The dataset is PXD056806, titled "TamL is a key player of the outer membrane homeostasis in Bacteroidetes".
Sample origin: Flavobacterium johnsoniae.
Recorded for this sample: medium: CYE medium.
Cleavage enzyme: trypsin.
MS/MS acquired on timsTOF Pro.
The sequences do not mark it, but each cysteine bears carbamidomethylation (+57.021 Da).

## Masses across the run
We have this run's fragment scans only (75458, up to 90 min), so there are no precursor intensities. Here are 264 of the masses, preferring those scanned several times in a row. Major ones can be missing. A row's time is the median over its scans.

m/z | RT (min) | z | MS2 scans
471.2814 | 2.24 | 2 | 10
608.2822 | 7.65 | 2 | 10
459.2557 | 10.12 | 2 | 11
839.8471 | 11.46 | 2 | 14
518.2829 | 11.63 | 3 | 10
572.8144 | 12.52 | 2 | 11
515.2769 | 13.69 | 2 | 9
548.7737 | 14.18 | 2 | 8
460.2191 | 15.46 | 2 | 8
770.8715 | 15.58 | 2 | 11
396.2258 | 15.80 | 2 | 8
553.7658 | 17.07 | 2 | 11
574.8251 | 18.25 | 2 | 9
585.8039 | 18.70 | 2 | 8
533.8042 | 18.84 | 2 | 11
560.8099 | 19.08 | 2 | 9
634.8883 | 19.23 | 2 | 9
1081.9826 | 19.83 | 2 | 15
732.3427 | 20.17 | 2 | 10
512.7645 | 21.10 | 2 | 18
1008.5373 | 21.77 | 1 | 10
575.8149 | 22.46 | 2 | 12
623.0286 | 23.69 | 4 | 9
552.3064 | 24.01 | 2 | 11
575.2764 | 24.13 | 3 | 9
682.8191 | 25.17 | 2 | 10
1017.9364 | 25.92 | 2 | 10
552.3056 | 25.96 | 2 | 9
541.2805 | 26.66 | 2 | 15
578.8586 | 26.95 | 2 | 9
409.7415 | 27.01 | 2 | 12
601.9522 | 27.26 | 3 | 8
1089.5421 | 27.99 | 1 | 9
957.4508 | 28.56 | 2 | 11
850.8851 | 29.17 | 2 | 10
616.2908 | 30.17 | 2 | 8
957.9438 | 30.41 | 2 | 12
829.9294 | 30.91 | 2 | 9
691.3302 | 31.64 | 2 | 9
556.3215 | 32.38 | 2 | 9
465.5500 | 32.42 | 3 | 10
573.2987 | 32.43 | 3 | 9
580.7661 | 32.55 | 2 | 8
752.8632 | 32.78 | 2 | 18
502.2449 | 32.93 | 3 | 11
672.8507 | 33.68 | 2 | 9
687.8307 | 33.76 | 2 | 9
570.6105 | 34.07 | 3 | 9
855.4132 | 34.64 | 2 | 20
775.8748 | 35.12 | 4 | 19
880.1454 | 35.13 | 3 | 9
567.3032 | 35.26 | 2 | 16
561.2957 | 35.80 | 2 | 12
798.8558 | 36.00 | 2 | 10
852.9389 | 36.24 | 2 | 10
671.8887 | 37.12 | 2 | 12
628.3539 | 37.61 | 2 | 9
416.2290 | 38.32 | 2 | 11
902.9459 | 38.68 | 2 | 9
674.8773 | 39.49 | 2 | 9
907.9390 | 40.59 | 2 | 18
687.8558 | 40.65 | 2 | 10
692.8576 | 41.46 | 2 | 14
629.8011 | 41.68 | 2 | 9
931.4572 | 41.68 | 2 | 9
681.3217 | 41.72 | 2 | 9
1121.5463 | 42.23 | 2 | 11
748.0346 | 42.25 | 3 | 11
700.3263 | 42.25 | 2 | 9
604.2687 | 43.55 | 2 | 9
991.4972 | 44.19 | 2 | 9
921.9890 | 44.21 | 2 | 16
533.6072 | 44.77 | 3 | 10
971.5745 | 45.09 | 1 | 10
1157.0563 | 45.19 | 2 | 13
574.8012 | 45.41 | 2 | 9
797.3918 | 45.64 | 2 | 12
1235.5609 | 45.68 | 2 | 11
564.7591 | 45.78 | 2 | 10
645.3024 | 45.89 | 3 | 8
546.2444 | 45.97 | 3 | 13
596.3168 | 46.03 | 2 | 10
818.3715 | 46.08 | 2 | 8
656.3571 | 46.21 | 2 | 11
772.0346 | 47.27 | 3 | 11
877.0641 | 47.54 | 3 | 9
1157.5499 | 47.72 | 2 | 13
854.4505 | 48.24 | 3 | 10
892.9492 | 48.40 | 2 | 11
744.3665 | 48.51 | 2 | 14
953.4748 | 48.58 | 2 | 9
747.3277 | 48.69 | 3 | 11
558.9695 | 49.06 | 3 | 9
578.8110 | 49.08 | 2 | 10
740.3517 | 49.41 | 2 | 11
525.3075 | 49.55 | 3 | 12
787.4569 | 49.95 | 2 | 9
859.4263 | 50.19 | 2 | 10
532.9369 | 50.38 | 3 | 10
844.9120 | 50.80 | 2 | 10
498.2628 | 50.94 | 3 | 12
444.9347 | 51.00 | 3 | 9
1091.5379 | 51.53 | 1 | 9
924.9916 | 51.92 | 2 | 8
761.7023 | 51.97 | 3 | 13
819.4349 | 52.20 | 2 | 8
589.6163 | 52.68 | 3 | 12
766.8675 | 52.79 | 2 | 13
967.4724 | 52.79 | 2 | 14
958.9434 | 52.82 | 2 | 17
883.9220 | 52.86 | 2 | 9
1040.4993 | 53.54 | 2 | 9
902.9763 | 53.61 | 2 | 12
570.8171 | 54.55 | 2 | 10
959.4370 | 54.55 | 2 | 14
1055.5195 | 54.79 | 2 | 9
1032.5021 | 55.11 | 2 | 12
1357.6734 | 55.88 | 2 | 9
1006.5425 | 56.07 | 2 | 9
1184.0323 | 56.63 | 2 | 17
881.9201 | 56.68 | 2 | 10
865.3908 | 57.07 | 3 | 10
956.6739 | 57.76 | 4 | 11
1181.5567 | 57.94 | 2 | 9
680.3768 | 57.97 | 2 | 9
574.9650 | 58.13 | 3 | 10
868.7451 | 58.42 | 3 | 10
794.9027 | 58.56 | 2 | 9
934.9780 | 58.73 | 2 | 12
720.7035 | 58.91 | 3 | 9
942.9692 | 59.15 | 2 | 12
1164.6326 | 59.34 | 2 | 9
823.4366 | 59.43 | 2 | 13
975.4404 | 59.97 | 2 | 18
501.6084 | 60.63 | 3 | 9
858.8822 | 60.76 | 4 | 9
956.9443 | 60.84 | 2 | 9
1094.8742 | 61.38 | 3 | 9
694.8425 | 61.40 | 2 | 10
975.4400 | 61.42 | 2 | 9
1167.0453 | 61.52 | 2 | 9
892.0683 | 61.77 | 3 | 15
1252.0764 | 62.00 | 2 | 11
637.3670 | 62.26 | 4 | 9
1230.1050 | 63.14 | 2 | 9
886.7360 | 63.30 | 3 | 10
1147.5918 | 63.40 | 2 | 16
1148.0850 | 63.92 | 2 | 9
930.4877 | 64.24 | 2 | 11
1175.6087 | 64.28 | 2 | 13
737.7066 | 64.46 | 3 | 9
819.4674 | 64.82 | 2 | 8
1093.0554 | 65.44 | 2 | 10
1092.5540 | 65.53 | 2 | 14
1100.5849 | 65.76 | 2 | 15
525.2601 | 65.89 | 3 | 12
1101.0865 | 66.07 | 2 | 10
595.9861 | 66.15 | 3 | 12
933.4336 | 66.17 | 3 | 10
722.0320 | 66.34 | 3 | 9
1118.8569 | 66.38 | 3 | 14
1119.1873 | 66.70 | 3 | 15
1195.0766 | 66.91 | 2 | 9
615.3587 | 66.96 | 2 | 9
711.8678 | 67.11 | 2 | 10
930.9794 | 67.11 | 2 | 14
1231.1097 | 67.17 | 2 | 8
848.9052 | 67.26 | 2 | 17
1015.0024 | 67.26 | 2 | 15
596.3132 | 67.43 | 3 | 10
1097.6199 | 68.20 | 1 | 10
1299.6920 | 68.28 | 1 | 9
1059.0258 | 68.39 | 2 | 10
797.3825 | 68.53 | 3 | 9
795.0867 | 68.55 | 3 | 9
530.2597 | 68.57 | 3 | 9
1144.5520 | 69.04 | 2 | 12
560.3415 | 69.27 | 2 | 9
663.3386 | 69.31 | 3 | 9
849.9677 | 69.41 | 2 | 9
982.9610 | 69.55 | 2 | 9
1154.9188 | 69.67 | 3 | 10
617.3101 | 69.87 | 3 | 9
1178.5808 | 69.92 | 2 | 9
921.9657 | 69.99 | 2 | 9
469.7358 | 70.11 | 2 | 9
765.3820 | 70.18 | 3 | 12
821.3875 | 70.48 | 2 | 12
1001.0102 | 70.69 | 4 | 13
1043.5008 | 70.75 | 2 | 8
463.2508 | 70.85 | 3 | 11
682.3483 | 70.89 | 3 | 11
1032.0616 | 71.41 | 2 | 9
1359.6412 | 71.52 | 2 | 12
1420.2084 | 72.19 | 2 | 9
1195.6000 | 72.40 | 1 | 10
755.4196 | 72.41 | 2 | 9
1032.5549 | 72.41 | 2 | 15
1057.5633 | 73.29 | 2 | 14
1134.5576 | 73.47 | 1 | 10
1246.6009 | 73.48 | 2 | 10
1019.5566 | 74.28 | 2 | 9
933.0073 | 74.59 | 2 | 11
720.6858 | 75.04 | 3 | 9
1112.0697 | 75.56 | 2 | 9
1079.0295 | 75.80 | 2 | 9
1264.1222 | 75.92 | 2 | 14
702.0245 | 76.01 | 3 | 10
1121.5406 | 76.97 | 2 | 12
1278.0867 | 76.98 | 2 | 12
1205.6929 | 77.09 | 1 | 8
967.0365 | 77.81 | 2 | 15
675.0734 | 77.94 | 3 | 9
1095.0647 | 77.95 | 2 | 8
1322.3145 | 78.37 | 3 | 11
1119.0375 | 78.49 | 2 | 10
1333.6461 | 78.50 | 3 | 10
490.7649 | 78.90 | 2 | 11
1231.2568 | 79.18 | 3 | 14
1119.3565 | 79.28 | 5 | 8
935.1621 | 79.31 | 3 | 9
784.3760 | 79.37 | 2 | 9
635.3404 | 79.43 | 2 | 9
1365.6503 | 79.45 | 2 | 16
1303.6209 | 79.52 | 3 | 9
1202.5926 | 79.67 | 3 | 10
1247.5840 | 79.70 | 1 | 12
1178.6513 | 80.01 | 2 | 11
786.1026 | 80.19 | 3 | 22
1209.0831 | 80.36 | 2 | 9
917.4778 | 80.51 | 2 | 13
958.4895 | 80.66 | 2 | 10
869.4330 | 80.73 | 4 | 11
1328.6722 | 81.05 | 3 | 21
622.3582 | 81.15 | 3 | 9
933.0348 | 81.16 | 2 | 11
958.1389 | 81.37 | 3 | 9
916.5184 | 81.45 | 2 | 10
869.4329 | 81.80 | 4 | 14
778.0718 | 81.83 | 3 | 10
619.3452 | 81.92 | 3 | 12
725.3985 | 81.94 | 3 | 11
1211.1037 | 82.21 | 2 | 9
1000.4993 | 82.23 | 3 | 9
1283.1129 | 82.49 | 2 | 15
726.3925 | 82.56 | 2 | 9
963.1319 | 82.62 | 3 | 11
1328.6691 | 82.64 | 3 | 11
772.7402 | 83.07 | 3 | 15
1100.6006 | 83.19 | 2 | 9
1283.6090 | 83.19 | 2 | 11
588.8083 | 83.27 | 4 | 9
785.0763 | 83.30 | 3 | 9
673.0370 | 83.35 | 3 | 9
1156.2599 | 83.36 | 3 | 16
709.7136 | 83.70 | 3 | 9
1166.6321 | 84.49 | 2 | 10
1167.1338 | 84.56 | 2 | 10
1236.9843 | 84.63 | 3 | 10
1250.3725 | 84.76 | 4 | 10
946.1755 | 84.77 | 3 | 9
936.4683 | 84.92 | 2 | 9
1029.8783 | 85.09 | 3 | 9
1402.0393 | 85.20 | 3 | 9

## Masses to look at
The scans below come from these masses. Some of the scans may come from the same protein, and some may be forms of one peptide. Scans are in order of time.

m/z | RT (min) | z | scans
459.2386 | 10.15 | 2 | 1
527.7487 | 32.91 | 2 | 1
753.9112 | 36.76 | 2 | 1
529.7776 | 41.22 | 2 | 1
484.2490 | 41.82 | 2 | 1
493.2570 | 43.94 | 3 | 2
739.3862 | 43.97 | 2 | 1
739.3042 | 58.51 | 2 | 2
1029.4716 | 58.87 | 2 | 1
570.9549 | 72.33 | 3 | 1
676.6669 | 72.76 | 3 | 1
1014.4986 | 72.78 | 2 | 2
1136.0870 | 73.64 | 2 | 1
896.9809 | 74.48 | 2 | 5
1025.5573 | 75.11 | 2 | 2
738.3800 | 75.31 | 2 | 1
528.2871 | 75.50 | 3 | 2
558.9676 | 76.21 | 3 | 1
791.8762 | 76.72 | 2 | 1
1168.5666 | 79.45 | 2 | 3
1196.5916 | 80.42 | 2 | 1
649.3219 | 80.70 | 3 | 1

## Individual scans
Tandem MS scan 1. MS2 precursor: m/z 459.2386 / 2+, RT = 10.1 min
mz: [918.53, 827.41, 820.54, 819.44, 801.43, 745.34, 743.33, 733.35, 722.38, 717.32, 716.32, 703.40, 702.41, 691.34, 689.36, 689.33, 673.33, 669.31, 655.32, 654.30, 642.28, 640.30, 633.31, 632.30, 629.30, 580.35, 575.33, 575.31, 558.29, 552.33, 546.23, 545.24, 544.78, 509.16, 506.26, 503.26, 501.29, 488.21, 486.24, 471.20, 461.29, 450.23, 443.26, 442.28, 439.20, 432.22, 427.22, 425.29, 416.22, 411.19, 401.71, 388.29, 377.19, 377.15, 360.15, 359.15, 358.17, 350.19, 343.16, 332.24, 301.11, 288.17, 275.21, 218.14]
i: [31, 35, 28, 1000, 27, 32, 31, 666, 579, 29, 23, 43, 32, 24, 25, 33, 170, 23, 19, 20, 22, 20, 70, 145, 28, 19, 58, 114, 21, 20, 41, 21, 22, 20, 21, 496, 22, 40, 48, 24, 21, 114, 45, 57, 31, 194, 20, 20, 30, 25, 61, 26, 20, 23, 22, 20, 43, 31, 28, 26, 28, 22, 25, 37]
Best match: ALTEAGAER 98%
Fragment matches: y3-NH3 = 358.17; int. TEAG = 359.15; y4 = 432.22; p-H2O 2+ = 450.23; y5-NH3 = 486.24; y5 = 503.26; y6 = 632.30; y7-NH3 = 716.32; y7 = 733.35

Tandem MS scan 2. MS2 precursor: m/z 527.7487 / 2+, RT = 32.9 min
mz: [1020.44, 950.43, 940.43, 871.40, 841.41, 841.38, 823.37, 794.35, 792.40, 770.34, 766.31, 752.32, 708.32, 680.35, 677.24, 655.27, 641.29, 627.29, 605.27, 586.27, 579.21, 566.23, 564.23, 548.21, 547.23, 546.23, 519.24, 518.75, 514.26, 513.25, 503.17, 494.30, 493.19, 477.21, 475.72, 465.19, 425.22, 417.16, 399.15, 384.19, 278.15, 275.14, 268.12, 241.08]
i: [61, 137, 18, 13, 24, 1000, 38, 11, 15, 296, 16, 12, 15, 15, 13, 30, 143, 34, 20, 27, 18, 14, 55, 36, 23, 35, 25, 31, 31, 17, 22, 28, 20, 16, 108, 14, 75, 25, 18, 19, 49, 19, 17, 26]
Best match: NVDVFM[+15.9949]DAK 85%
Fragment matches: p-H2O 2+ = 518.75; p-NH3 2+ = 519.24; y5 = 627.29; y7-H2O = 823.37; y7 = 841.38; y8 = 940.43

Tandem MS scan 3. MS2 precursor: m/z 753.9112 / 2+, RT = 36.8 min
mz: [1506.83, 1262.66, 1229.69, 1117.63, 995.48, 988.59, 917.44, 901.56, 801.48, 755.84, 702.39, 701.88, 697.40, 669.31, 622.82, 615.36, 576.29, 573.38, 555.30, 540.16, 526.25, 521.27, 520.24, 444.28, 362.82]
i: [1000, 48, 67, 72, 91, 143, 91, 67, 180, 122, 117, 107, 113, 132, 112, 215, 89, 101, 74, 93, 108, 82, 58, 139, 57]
Best match: NYLESVTQKPTVK 90%
Fragment matches: y4 = 444.28; b4 = 520.24; y11 2+ = 615.36; b11-NH3 2+ = 622.82; y7 = 801.48; b8-H2O = 917.44; y11 = 1229.69

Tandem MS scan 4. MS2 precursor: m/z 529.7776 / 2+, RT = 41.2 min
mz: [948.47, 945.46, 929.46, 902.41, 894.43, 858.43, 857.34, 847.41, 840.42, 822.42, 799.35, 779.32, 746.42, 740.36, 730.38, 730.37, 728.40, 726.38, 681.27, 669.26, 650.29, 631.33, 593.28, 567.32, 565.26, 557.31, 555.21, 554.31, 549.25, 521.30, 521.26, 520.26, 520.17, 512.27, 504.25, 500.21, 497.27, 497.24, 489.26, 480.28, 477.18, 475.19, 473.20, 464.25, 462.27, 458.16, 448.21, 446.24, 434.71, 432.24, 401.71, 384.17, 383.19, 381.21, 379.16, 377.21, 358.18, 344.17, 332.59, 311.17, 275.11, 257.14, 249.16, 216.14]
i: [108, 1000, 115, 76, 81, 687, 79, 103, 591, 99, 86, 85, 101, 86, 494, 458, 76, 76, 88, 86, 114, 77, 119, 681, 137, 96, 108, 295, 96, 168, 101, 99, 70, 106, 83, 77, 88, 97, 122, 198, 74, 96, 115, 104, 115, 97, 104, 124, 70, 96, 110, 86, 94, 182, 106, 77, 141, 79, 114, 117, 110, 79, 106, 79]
Best match: LSQYSVFSK 99%
Fragment matches: y2-H2O = 216.14; b3-H2O = 311.17; int. SQY = 379.16; y3 = 381.21; y4-H2O = 462.27; y4 = 480.28; int. YSVF = 497.24; p-NH3 2+ = 521.26; y5 = 567.32; y6 = 730.37; y7-H2O = 840.42; y7 = 858.43; b8-H2O = 894.43; y8 = 945.46

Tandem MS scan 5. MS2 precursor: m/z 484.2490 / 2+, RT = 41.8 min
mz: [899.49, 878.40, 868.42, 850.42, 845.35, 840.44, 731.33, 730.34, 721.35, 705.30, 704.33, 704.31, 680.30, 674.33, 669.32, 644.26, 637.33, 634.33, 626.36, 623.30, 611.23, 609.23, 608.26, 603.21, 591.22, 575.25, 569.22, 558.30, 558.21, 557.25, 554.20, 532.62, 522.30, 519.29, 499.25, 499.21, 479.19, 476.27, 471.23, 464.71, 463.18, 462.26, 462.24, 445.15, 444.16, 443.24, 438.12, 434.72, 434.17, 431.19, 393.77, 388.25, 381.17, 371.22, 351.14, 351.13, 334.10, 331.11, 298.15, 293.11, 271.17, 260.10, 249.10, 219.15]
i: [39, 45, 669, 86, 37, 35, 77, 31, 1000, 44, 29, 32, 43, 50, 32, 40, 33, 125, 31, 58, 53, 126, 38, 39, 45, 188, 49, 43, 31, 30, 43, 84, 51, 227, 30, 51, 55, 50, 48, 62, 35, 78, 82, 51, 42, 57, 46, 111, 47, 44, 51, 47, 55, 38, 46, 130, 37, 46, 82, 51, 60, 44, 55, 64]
Best match: VFSDMQLK 99%
Fragment matches: a2 = 219.15; int. SDM = 334.10; y3-NH3 = 371.22; y3 = 388.25; b4-H2O = 431.19; y7 2+ = 434.72; y4 = 519.29; y5 = 634.33; y6-NH3 = 704.33; y6 = 721.35; y7-H2O = 850.42; y7 = 868.42

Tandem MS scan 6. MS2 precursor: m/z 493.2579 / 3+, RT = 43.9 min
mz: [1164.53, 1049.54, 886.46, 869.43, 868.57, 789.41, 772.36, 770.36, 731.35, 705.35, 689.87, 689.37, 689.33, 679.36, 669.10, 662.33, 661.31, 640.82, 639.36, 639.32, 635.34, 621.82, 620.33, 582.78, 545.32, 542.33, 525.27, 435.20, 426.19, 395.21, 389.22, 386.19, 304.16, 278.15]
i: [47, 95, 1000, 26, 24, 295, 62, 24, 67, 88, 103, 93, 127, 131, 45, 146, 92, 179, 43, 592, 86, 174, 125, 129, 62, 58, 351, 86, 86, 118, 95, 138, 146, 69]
Best match: TVIDYPKIDEER 99%
Fragment matches: y2 = 304.16; int. YPK = 389.22; y6 2+ = 395.21; y8 2+ = 525.27; y9 2+ = 582.78; y10 2+ = 639.32; y5 = 661.31; y6 = 789.41; y7-NH3 = 869.43; y7 = 886.46; y8 = 1049.54; y9 = 1164.53

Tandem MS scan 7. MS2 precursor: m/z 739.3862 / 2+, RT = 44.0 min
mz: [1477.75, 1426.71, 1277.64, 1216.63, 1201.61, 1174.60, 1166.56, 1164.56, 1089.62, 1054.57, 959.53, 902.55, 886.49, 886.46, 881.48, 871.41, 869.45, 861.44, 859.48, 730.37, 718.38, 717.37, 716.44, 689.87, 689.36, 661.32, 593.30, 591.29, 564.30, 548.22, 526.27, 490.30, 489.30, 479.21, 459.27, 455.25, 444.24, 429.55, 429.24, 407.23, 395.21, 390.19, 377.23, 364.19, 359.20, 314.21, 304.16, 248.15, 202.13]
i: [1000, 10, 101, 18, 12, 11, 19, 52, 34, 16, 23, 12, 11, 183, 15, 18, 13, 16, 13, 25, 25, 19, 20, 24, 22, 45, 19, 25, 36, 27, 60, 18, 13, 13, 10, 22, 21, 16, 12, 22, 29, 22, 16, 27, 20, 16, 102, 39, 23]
Same neutral mass as scan 6, at another charge and at about the same time. Recurring here: that scan's y2, y5, y6 2+, y7 and y9.
Best match: TVIDYPKIDEER 90%
Fragment matches: y2 = 304.16; b3 = 314.21; y6 2+ = 395.21; b4 = 429.24; y5 = 661.32; p-H2O 2+ = 730.37; y7-NH3 = 869.45; y7 = 886.46; y9 = 1164.56; b10 = 1174.60; y10 = 1277.64; p = 1477.75

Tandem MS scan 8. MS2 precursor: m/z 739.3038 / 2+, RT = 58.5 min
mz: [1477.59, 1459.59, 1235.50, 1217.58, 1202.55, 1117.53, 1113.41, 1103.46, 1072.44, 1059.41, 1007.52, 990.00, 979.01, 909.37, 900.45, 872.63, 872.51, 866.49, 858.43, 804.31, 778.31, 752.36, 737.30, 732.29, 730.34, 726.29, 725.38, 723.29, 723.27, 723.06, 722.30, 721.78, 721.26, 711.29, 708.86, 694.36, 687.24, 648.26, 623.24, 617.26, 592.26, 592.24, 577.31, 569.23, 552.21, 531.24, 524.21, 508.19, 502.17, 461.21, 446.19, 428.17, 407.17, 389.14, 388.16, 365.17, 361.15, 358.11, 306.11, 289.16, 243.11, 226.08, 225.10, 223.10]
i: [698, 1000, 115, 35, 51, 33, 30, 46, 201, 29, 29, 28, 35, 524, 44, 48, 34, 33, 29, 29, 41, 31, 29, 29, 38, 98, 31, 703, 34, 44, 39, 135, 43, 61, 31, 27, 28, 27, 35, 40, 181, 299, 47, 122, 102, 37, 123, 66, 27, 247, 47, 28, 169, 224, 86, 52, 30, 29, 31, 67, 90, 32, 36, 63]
Best match: QNYYWMMGDNR 99%
Fragment matches: b2-H2O = 225.10; b2-NH3 = 226.08; b2 = 243.11; y2 = 289.16; b3-H2O = 388.16; b3-NH3 = 389.14; y7-H2O 2+ = 446.19; y4 = 461.21; b4-NH3 = 552.21; b4 = 569.23; y5 = 592.26; y6 = 723.29; b5-H2O = 737.30; y7 = 909.37; y8 = 1072.44; y9 = 1235.50; p = 1477.59

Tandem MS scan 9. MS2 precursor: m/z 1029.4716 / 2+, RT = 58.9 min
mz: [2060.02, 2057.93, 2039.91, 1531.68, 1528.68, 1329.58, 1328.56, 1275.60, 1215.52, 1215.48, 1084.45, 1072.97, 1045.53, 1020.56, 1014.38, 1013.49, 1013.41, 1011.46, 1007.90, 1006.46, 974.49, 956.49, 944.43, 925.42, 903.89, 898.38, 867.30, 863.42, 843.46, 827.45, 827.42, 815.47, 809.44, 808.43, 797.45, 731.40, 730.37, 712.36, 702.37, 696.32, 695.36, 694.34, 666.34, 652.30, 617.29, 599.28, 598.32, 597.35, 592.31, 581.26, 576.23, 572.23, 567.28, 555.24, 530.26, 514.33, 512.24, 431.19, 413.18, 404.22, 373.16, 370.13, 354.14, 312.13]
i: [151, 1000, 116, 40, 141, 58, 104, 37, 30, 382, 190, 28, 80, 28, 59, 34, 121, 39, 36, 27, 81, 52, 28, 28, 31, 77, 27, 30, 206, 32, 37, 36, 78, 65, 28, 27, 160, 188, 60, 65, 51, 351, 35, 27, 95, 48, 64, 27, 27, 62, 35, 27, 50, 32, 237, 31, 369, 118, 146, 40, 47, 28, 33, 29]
Best match: SNQTVSLIMADDSEYEQK 99%
Fragment matches: b3-H2O = 312.13; y3 = 404.22; b4-H2O = 413.18; b4 = 431.19; b5-H2O = 512.24; b5 = 530.26; y4 = 567.28; b6-H2O = 599.28; b6 = 617.29; y5 = 696.32; b7-H2O = 712.36; b7 = 730.37; b8 = 843.46; y7 = 898.38; b9-H2O = 956.49; b9 = 974.49; y8 = 1013.41; b10 = 1045.53; y9 = 1084.45; y10 = 1215.48; b12 = 1275.60; y11 = 1328.56; y13 = 1528.68; p = 2057.93

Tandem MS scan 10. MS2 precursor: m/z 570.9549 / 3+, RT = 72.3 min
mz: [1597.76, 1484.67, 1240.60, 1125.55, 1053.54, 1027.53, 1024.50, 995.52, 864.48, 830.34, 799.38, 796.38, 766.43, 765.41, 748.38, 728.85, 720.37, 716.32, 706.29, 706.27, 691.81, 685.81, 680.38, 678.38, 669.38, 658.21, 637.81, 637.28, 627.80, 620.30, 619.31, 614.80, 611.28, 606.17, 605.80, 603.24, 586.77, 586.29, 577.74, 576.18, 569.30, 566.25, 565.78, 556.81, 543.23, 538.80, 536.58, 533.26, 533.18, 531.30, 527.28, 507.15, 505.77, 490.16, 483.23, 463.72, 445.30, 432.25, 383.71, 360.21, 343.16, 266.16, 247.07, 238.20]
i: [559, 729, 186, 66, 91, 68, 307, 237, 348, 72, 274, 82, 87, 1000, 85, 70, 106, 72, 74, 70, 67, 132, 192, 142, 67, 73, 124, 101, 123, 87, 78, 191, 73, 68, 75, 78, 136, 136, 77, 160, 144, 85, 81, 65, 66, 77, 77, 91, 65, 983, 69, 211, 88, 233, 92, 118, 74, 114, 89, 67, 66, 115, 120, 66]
Best match: ILNMDEMVSFPMRK 99%
Fragment matches: y4 2+ = 266.16; int. NMDE = 490.16; y4 = 531.30; y10-H2O 2+ = 611.28; y10 2+ = 620.30; y5 = 678.38; y11 2+ = 685.81; b6 = 716.32; y6-NH3 = 748.38; y6 = 765.41; y13 2+ = 799.38; b7-NH3 = 830.34; y7 = 864.48; y8 = 995.52; y12 = 1484.67; y13 = 1597.76
Likely interfering peptide: AAHHHIEEVFTPFPVHGLDK (4+), giving y4 = 432.25; y5 = 569.30; b7 = 796.38; b9 = 1024.50

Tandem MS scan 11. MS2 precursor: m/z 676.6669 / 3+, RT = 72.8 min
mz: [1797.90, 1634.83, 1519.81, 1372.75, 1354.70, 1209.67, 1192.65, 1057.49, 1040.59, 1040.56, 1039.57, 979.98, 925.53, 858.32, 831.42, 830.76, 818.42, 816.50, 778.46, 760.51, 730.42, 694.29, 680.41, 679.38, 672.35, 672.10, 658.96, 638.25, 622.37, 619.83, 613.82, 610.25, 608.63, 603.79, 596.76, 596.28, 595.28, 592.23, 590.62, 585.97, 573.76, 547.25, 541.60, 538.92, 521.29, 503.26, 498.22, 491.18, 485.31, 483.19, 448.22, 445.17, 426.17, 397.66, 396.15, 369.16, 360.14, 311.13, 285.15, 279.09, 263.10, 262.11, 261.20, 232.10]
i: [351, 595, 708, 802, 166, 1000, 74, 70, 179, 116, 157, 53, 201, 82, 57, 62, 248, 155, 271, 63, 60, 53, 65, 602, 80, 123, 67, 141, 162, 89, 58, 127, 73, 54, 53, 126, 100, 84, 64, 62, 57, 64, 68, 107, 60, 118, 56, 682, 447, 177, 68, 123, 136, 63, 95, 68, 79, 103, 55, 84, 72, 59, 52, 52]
Best match: ETYDFYGINFVGHPQLK 99%
Fragment matches: int. DF = 263.10; int. YDF = 426.17; int. YGIN = 448.22; int. DFYG = 483.19; y4 = 485.31; b4-H2O = 491.18; y5 = 622.37; b5-H2O = 638.25; y6 = 679.38; y7 = 778.46; b7-H2O = 858.32; y8 = 925.53; y9 = 1039.57; y11-NH3 = 1192.65; y11 = 1209.67; y12 = 1372.75; y13 = 1519.81; y14 = 1634.83; y15 = 1797.90

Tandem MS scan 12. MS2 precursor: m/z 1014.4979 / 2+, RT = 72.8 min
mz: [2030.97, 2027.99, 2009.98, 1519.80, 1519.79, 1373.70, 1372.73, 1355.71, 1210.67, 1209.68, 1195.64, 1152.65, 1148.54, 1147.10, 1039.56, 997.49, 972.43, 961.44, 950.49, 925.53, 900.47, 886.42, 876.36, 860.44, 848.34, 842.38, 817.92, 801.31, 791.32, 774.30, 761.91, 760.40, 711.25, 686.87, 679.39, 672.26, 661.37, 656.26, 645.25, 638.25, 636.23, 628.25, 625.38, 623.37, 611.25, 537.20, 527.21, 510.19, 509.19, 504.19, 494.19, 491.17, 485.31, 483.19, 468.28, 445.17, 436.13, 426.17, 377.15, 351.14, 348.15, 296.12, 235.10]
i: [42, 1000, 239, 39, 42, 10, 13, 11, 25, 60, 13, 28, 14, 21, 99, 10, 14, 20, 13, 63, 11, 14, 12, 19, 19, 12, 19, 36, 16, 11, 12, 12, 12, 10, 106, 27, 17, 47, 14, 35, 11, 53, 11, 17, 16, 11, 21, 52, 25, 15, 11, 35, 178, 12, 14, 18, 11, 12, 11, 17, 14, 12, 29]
The same neutral mass as scan 11, at another charge and at about the same time. Shared peaks include scan 11's y4, y6, y8, y9, y11, y12 and y13.
Best match: ETYDFYGINFVGHPQLK 99%
Fragment matches: int. YDF = 426.17; y4-NH3 = 468.28; int. DFYG = 483.19; y4 = 485.31; b4-H2O = 491.17; b4 = 509.19; int. TYDF = 527.21; b5-H2O = 638.25; b5 = 656.26; y6 = 679.39; y12 2+ = 686.87; y13 2+ = 760.40; b6-H2O = 801.31; y14 2+ = 817.92; a7 = 848.34; b7 = 876.36; y8 = 925.53; y9 = 1039.56; y10 = 1152.65; y11 = 1209.68; y12-NH3 = 1355.71; y12 = 1372.73; y13 = 1519.80; p = 2027.99

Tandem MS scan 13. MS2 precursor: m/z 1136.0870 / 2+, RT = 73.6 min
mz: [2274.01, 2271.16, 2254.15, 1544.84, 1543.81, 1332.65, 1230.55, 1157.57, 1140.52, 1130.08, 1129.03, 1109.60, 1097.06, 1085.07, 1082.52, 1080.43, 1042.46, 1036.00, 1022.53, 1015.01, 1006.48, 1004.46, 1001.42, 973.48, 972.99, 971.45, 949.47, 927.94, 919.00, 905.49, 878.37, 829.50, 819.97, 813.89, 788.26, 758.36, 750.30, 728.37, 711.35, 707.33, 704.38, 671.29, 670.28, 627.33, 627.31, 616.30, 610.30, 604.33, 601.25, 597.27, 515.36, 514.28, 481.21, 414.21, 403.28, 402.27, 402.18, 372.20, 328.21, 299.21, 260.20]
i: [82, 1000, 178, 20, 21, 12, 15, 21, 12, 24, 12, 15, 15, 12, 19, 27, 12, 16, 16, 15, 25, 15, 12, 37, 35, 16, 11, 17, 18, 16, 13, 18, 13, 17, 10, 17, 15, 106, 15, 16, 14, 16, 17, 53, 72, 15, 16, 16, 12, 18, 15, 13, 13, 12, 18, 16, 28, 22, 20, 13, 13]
Best match: NLVWNTPESNVNTSEAIAALK 90%
Fragment matches: y2 = 260.20; a3 = 299.21; y4 = 402.27; y5 = 515.36; b5-NH3 = 610.30; b5 = 627.33; b6-NH3 = 711.35; b6 = 728.37; y18 2+ = 972.99; y19 2+ = 1022.53; y15 = 1543.81; p = 2271.16

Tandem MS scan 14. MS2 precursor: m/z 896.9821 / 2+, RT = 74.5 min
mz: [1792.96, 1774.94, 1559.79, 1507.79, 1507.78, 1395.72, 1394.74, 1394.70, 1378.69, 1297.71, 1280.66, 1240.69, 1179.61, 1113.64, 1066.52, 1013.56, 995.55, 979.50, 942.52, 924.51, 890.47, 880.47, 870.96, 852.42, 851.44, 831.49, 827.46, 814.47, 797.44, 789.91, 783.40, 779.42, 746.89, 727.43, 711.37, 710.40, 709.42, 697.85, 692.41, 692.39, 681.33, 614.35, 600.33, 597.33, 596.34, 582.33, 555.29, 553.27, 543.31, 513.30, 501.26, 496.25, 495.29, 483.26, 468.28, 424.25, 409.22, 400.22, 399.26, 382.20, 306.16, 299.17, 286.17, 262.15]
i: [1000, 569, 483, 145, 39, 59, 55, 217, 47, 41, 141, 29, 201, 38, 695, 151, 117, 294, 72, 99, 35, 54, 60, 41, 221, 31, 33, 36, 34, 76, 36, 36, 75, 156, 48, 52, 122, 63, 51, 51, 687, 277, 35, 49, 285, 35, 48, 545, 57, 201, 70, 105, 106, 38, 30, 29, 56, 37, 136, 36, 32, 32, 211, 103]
Best match: TLAINTLSQAVQGSFSR 99%
Fragment matches: y2 = 262.15; b3 = 286.17; int. AIN = 299.17; b4 = 399.26; int. AINT = 400.22; y3 = 409.22; b5-H2O = 495.29; y4 = 496.25; b5 = 513.30; y5 = 553.27; b6-H2O = 596.34; b6-NH3 = 597.33; b6 = 614.35; y6 = 681.33; y13 2+ = 697.85; b7-H2O = 709.42; b7-NH3 = 710.40; b7 = 727.43; y15 2+ = 789.91; b8-NH3 = 797.44; b8 = 814.47; y8 = 851.44; b9-H2O = 924.51; b9 = 942.52; y9 = 979.50; b10-H2O = 995.55; b10 = 1013.56; y10 = 1066.52; y11 = 1179.61; b12 = 1240.69; y12 = 1280.66; b13 = 1297.71; y13 = 1394.70; y14 = 1507.79; p = 1792.96

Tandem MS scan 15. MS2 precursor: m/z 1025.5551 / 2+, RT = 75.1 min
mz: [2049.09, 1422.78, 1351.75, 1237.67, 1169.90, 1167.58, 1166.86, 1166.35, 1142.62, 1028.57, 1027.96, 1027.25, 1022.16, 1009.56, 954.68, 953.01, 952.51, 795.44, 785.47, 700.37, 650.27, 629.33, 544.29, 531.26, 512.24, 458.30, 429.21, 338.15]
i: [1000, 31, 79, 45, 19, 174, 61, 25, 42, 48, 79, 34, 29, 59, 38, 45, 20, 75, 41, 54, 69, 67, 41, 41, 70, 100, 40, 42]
Best match: VPMTTVALPMVHDSIPLTK 90%
Fragment matches: b4 = 429.21; y4 = 458.30; b6 = 629.33; b7 = 700.37; b8-H2O = 795.44; b18 2+ = 952.51; b18 2+ iso1 = 953.01; y9 = 1009.56; y11 = 1237.67

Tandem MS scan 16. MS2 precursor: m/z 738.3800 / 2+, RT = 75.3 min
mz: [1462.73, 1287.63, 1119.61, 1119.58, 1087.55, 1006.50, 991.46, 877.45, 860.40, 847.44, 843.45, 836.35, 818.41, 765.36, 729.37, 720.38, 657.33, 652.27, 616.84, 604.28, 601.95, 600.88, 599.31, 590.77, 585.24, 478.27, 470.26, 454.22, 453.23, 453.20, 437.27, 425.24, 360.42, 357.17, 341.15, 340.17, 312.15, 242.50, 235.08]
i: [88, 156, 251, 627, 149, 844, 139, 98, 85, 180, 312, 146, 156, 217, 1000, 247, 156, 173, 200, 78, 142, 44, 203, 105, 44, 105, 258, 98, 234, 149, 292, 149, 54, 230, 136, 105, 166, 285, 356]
Best match: QDLIYMLSHDLK 90%
Fragment matches: b3 = 357.17; int. LSHD = 453.20; b4-NH3 = 453.23; b4 = 470.26; y5 = 599.31; y10 2+ = 616.84; p-H2O 2+ = 729.37; y7 = 843.45; b7 = 877.45; y8 = 1006.50; y9 = 1119.58

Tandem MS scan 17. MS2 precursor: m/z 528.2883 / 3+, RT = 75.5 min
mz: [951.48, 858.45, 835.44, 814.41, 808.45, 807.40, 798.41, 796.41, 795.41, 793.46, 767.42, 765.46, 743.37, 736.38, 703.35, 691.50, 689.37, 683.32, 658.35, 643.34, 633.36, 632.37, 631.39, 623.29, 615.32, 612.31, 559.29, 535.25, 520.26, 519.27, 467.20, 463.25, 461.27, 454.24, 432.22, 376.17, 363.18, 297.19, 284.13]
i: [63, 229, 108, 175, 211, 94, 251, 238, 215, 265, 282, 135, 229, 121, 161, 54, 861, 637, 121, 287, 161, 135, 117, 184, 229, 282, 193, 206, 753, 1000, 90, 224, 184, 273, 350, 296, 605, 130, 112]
Best match: SKFDFGIVGLGVMGR 90%
Fragment matches: y3 = 363.18; y5 = 519.27; y6 = 632.37; y7 = 689.37; b7 = 795.41; b9 = 951.48

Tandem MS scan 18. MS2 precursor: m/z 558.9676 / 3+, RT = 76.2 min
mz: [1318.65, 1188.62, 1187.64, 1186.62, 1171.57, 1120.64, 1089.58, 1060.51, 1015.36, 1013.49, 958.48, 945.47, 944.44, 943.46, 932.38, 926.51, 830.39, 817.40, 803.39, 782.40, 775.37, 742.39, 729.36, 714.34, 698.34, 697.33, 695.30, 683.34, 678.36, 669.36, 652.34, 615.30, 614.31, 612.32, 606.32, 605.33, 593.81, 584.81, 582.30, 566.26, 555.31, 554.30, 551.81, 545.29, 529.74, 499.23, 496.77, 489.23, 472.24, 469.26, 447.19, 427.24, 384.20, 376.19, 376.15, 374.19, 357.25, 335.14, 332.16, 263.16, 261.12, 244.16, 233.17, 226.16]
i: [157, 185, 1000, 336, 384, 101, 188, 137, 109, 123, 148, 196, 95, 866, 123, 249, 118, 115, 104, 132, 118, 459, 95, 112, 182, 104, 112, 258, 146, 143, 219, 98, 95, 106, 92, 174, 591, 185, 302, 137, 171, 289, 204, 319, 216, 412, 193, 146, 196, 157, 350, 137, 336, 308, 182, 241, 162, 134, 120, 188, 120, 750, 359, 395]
Best match: LFLDPYAIHFVDPK 90%
Fragment matches: a2 = 233.17; y2 = 244.16; int. PYA = 332.16; int. DPY = 376.15; int. FLD = 376.19; int. HFV = 384.20; int. AIHF = 469.26; int. LDPY = 489.23; int. HFVD = 499.23; y9 2+ = 545.29; int. PYAIH = 582.30; y10-H2O 2+ = 584.81; y10 2+ = 593.81; y5 = 605.33; y6 = 742.39; y8 = 926.51; y9 = 1089.58; y10 = 1186.62

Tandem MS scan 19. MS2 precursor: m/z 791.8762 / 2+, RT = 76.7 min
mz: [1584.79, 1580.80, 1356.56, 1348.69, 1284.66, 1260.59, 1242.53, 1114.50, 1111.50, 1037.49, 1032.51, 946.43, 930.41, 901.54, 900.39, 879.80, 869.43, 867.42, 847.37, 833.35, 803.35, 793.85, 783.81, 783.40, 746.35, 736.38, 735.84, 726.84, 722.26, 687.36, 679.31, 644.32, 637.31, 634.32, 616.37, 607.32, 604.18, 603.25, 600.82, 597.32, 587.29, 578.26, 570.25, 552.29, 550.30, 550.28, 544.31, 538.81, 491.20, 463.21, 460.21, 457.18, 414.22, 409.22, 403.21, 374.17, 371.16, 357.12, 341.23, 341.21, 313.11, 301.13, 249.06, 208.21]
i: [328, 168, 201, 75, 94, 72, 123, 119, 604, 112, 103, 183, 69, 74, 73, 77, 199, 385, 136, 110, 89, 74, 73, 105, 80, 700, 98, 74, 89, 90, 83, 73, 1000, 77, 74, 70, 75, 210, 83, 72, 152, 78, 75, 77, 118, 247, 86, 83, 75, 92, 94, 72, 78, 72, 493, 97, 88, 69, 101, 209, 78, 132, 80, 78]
Compared with scan 10, this peptide measures about 128.11 Da lighter. Moved by the same mass: that scan's y5 to 550.28 (y4 here), y6 to 637.31 (y5 here), y7 to 736.38 (y6 here), y8 to 867.42 (y7 here), y12 to 1356.56 (y11 here).
Best match: ILNMDEMVSFPMR 99%
Fragment matches: b3 = 341.21; y3 = 403.21; y4 = 550.28; b5-NH3 = 570.25; y5 = 637.31; y6 = 736.38; b7 = 847.37; y7 = 867.42; b8 = 946.43; y9 = 1111.50; y10 = 1242.53; y11 = 1356.56

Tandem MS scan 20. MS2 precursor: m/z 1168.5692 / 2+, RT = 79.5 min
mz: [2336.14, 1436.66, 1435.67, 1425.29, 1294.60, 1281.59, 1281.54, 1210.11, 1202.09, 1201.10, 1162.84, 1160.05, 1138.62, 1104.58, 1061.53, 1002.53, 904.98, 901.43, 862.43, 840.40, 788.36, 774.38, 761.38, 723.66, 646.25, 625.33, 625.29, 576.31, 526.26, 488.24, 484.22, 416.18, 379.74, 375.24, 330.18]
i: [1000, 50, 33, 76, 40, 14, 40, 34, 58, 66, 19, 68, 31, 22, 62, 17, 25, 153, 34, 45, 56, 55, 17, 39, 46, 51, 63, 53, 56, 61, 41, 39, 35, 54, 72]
Best match: YAIGGYYIPNYTSFTSYLSR 90%
Fragment matches: b3-H2O = 330.18; y3 = 375.24; b6 = 625.29; y5 = 625.33; b7 = 788.36; b8 = 901.43; y9 = 1061.53; p-NH3 2+ = 1160.05; y12 = 1435.67; p = 2336.14

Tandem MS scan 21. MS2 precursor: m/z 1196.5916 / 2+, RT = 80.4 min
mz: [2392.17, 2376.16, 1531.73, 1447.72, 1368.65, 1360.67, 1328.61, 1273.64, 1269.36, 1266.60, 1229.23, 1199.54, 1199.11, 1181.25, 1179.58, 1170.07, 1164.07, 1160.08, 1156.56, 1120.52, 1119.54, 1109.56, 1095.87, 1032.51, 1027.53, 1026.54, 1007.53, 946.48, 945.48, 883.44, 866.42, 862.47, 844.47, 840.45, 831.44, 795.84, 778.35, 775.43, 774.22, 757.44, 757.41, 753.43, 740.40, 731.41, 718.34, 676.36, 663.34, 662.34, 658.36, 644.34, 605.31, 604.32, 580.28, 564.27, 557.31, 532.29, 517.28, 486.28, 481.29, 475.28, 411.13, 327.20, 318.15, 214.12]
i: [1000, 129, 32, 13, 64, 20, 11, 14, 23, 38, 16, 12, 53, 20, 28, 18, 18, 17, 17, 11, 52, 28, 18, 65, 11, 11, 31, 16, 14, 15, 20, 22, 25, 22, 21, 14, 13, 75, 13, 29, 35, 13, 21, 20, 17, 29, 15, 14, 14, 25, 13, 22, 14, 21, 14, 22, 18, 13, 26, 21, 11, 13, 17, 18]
Best match: VNLFTSLSYTFSSNLNSENVR 99%
Fragment matches: b2 = 214.12; b3 = 327.20; y4 = 517.28; b5-H2O = 557.31; b6-H2O = 644.34; b6 = 662.34; y6 = 718.34; b7-H2O = 757.44; b7 = 775.43; y7 = 831.44; b8-H2O = 844.47; b8 = 862.47; y8 = 945.48; b9-H2O = 1007.53; y9 = 1032.51; b10-NH3 = 1109.56; y10 = 1119.54; y11 = 1266.60; b11 = 1273.64; b12 = 1360.67; b13 = 1447.72; p = 2392.17

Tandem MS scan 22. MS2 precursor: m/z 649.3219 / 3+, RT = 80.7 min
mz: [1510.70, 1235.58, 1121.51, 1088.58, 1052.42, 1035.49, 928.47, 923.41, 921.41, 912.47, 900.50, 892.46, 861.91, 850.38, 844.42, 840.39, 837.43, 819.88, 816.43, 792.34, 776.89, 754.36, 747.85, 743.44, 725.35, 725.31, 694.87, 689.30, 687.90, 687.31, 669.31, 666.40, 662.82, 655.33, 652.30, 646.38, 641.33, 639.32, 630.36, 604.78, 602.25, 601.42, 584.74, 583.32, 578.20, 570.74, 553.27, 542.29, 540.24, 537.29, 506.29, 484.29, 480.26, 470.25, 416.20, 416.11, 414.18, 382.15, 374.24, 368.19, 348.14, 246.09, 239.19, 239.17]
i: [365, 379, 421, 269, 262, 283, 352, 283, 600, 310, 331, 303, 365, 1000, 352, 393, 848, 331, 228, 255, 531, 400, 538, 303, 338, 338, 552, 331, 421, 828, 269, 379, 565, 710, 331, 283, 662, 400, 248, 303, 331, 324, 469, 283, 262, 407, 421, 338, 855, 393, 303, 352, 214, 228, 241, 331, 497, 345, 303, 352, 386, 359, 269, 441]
Best match: GLPAAGLMNSLAYFDSYR 90%
Fragment matches: y4 = 540.24; y5-H2O = 669.31; y5 = 687.31; y6 = 850.38; b10 = 912.47; y7 = 921.41; y9 = 1121.51; y10 = 1235.58

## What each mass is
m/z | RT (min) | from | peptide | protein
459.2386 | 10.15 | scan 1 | ALTEAGAER | Signal peptidase I (A5FNI1)
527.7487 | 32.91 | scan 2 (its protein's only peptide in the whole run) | NVDVFM[+15.9949]DAK | Putative ABC transport system ATP-binding protein (A0A1M5GXZ9) (rests on one peptide)
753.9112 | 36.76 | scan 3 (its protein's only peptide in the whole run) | NYLESVTQKPTVK | Lipid A biosynthesis acyltransferase (A0A1J7BVC1) (rests on one peptide)
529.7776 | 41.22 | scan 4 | LSQYSVFSK | S-adenosyl-L-methionine-dependent methyltransferase (A5FIW1)
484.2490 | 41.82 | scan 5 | VFSDMQLK | Efflux transporter, RND family, MFP subunit (A5FEW7)
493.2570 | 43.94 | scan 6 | TVIDYPKIDEER | MoxR-like ATPase (A0A1M6P134)
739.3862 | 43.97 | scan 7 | TVIDYPKIDEER | MoxR-like ATPase (A0A1M6P134)
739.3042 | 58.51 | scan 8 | QNYYWMMGDNR | Signal peptidase I (A5FNI1)
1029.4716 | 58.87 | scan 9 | SNQTVSLIMADDSEYEQK | Efflux transporter, RND family, MFP subunit (A5FEW7)
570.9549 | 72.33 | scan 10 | ILNMDEMVSFPMRK | nuoC
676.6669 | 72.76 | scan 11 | ETYDFYGINFVGHPQLK | nuoC
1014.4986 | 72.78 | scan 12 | ETYDFYGINFVGHPQLK | nuoC
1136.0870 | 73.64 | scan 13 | NLVWNTPESNVNTSEAIAALK | 6-phosphogluconate dehydrogenase, decarboxylating (A5FAH3)
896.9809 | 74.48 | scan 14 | TLAINTLSQAVQGSFSR | MoxR-like ATPase (A0A1M6P134)
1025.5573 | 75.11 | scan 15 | VPMTTVALPMVHDSIPLTK | Signal peptidase I (A5FNI1)
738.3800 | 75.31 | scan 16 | QDLIYMLSHDLK | histidine kinase (A5FGZ2)
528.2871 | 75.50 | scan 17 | SKFDFGIVGLGVMGR | 6-phosphogluconate dehydrogenase, decarboxylating (A5FAH3)
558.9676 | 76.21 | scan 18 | LFLDPYAIHFVDPK | S-adenosyl-L-methionine-dependent methyltransferase (A5FIW1)
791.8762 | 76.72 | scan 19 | ILNMDEMVSFPMR | nuoC
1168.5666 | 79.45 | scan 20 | YAIGGYYIPNYTSFTSYLSR | Long-chain fatty acid transport protein (A5FK27)
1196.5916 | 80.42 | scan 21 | VNLFTSLSYTFSSNLNSENVR | Long-chain fatty acid transport protein (A5FK27)
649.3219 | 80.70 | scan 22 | GLPAAGLMNSLAYFDSYR | 6-phosphogluconate dehydrogenase, decarboxylating (A5FAH3)

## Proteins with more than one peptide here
- Scans 1, 8 and 15: 3 peptides of Signal peptidase I (Fjoh_0206, A5FNI1). These scans cover residues 175-193, 328-336 and 425-435 of its 517 residues.
- Scans 4 and 18: 2 peptides of S-adenosyl-L-methionine-dependent methyltransferase (Fjoh_1821, A5FIW1). These scans cover residues 29-42 and 49-57 of its 291 residues.
- Scans 5 and 9: 2 peptides of Efflux transporter, RND family, MFP subunit (Fjoh_3228, A5FEW7). These scans cover residues 141-148 and 236-253 of its 378 residues.
- Scans 6, 7 and 14: 2 peptides of MoxR-like ATPase (SAMN05444388_10999, A0A1M6P134). These scans cover residues 66-82 and 186-197 of its 334 residues.
- Scans 10, 11, 12 and 19: 3 peptides of NADH-quinone oxidoreductase subunit C (nuoC, A0A1M5H5C4). These scans cover residues 118-134 and 136-149 of its 173 residues.
- Scans 13, 17 and 22: 3 peptides of 6-phosphogluconate dehydrogenase, decarboxylating (Fjoh_4799, A5FAH3). These scans cover residues 2-16, 303-323 and 416-433 of its 469 residues.
- Scans 20 and 21: 2 peptides of Long-chain fatty acid transport protein (Fjoh_1412, A5FK27). These scans cover residues 218-238 and 308-327 of its 409 residues.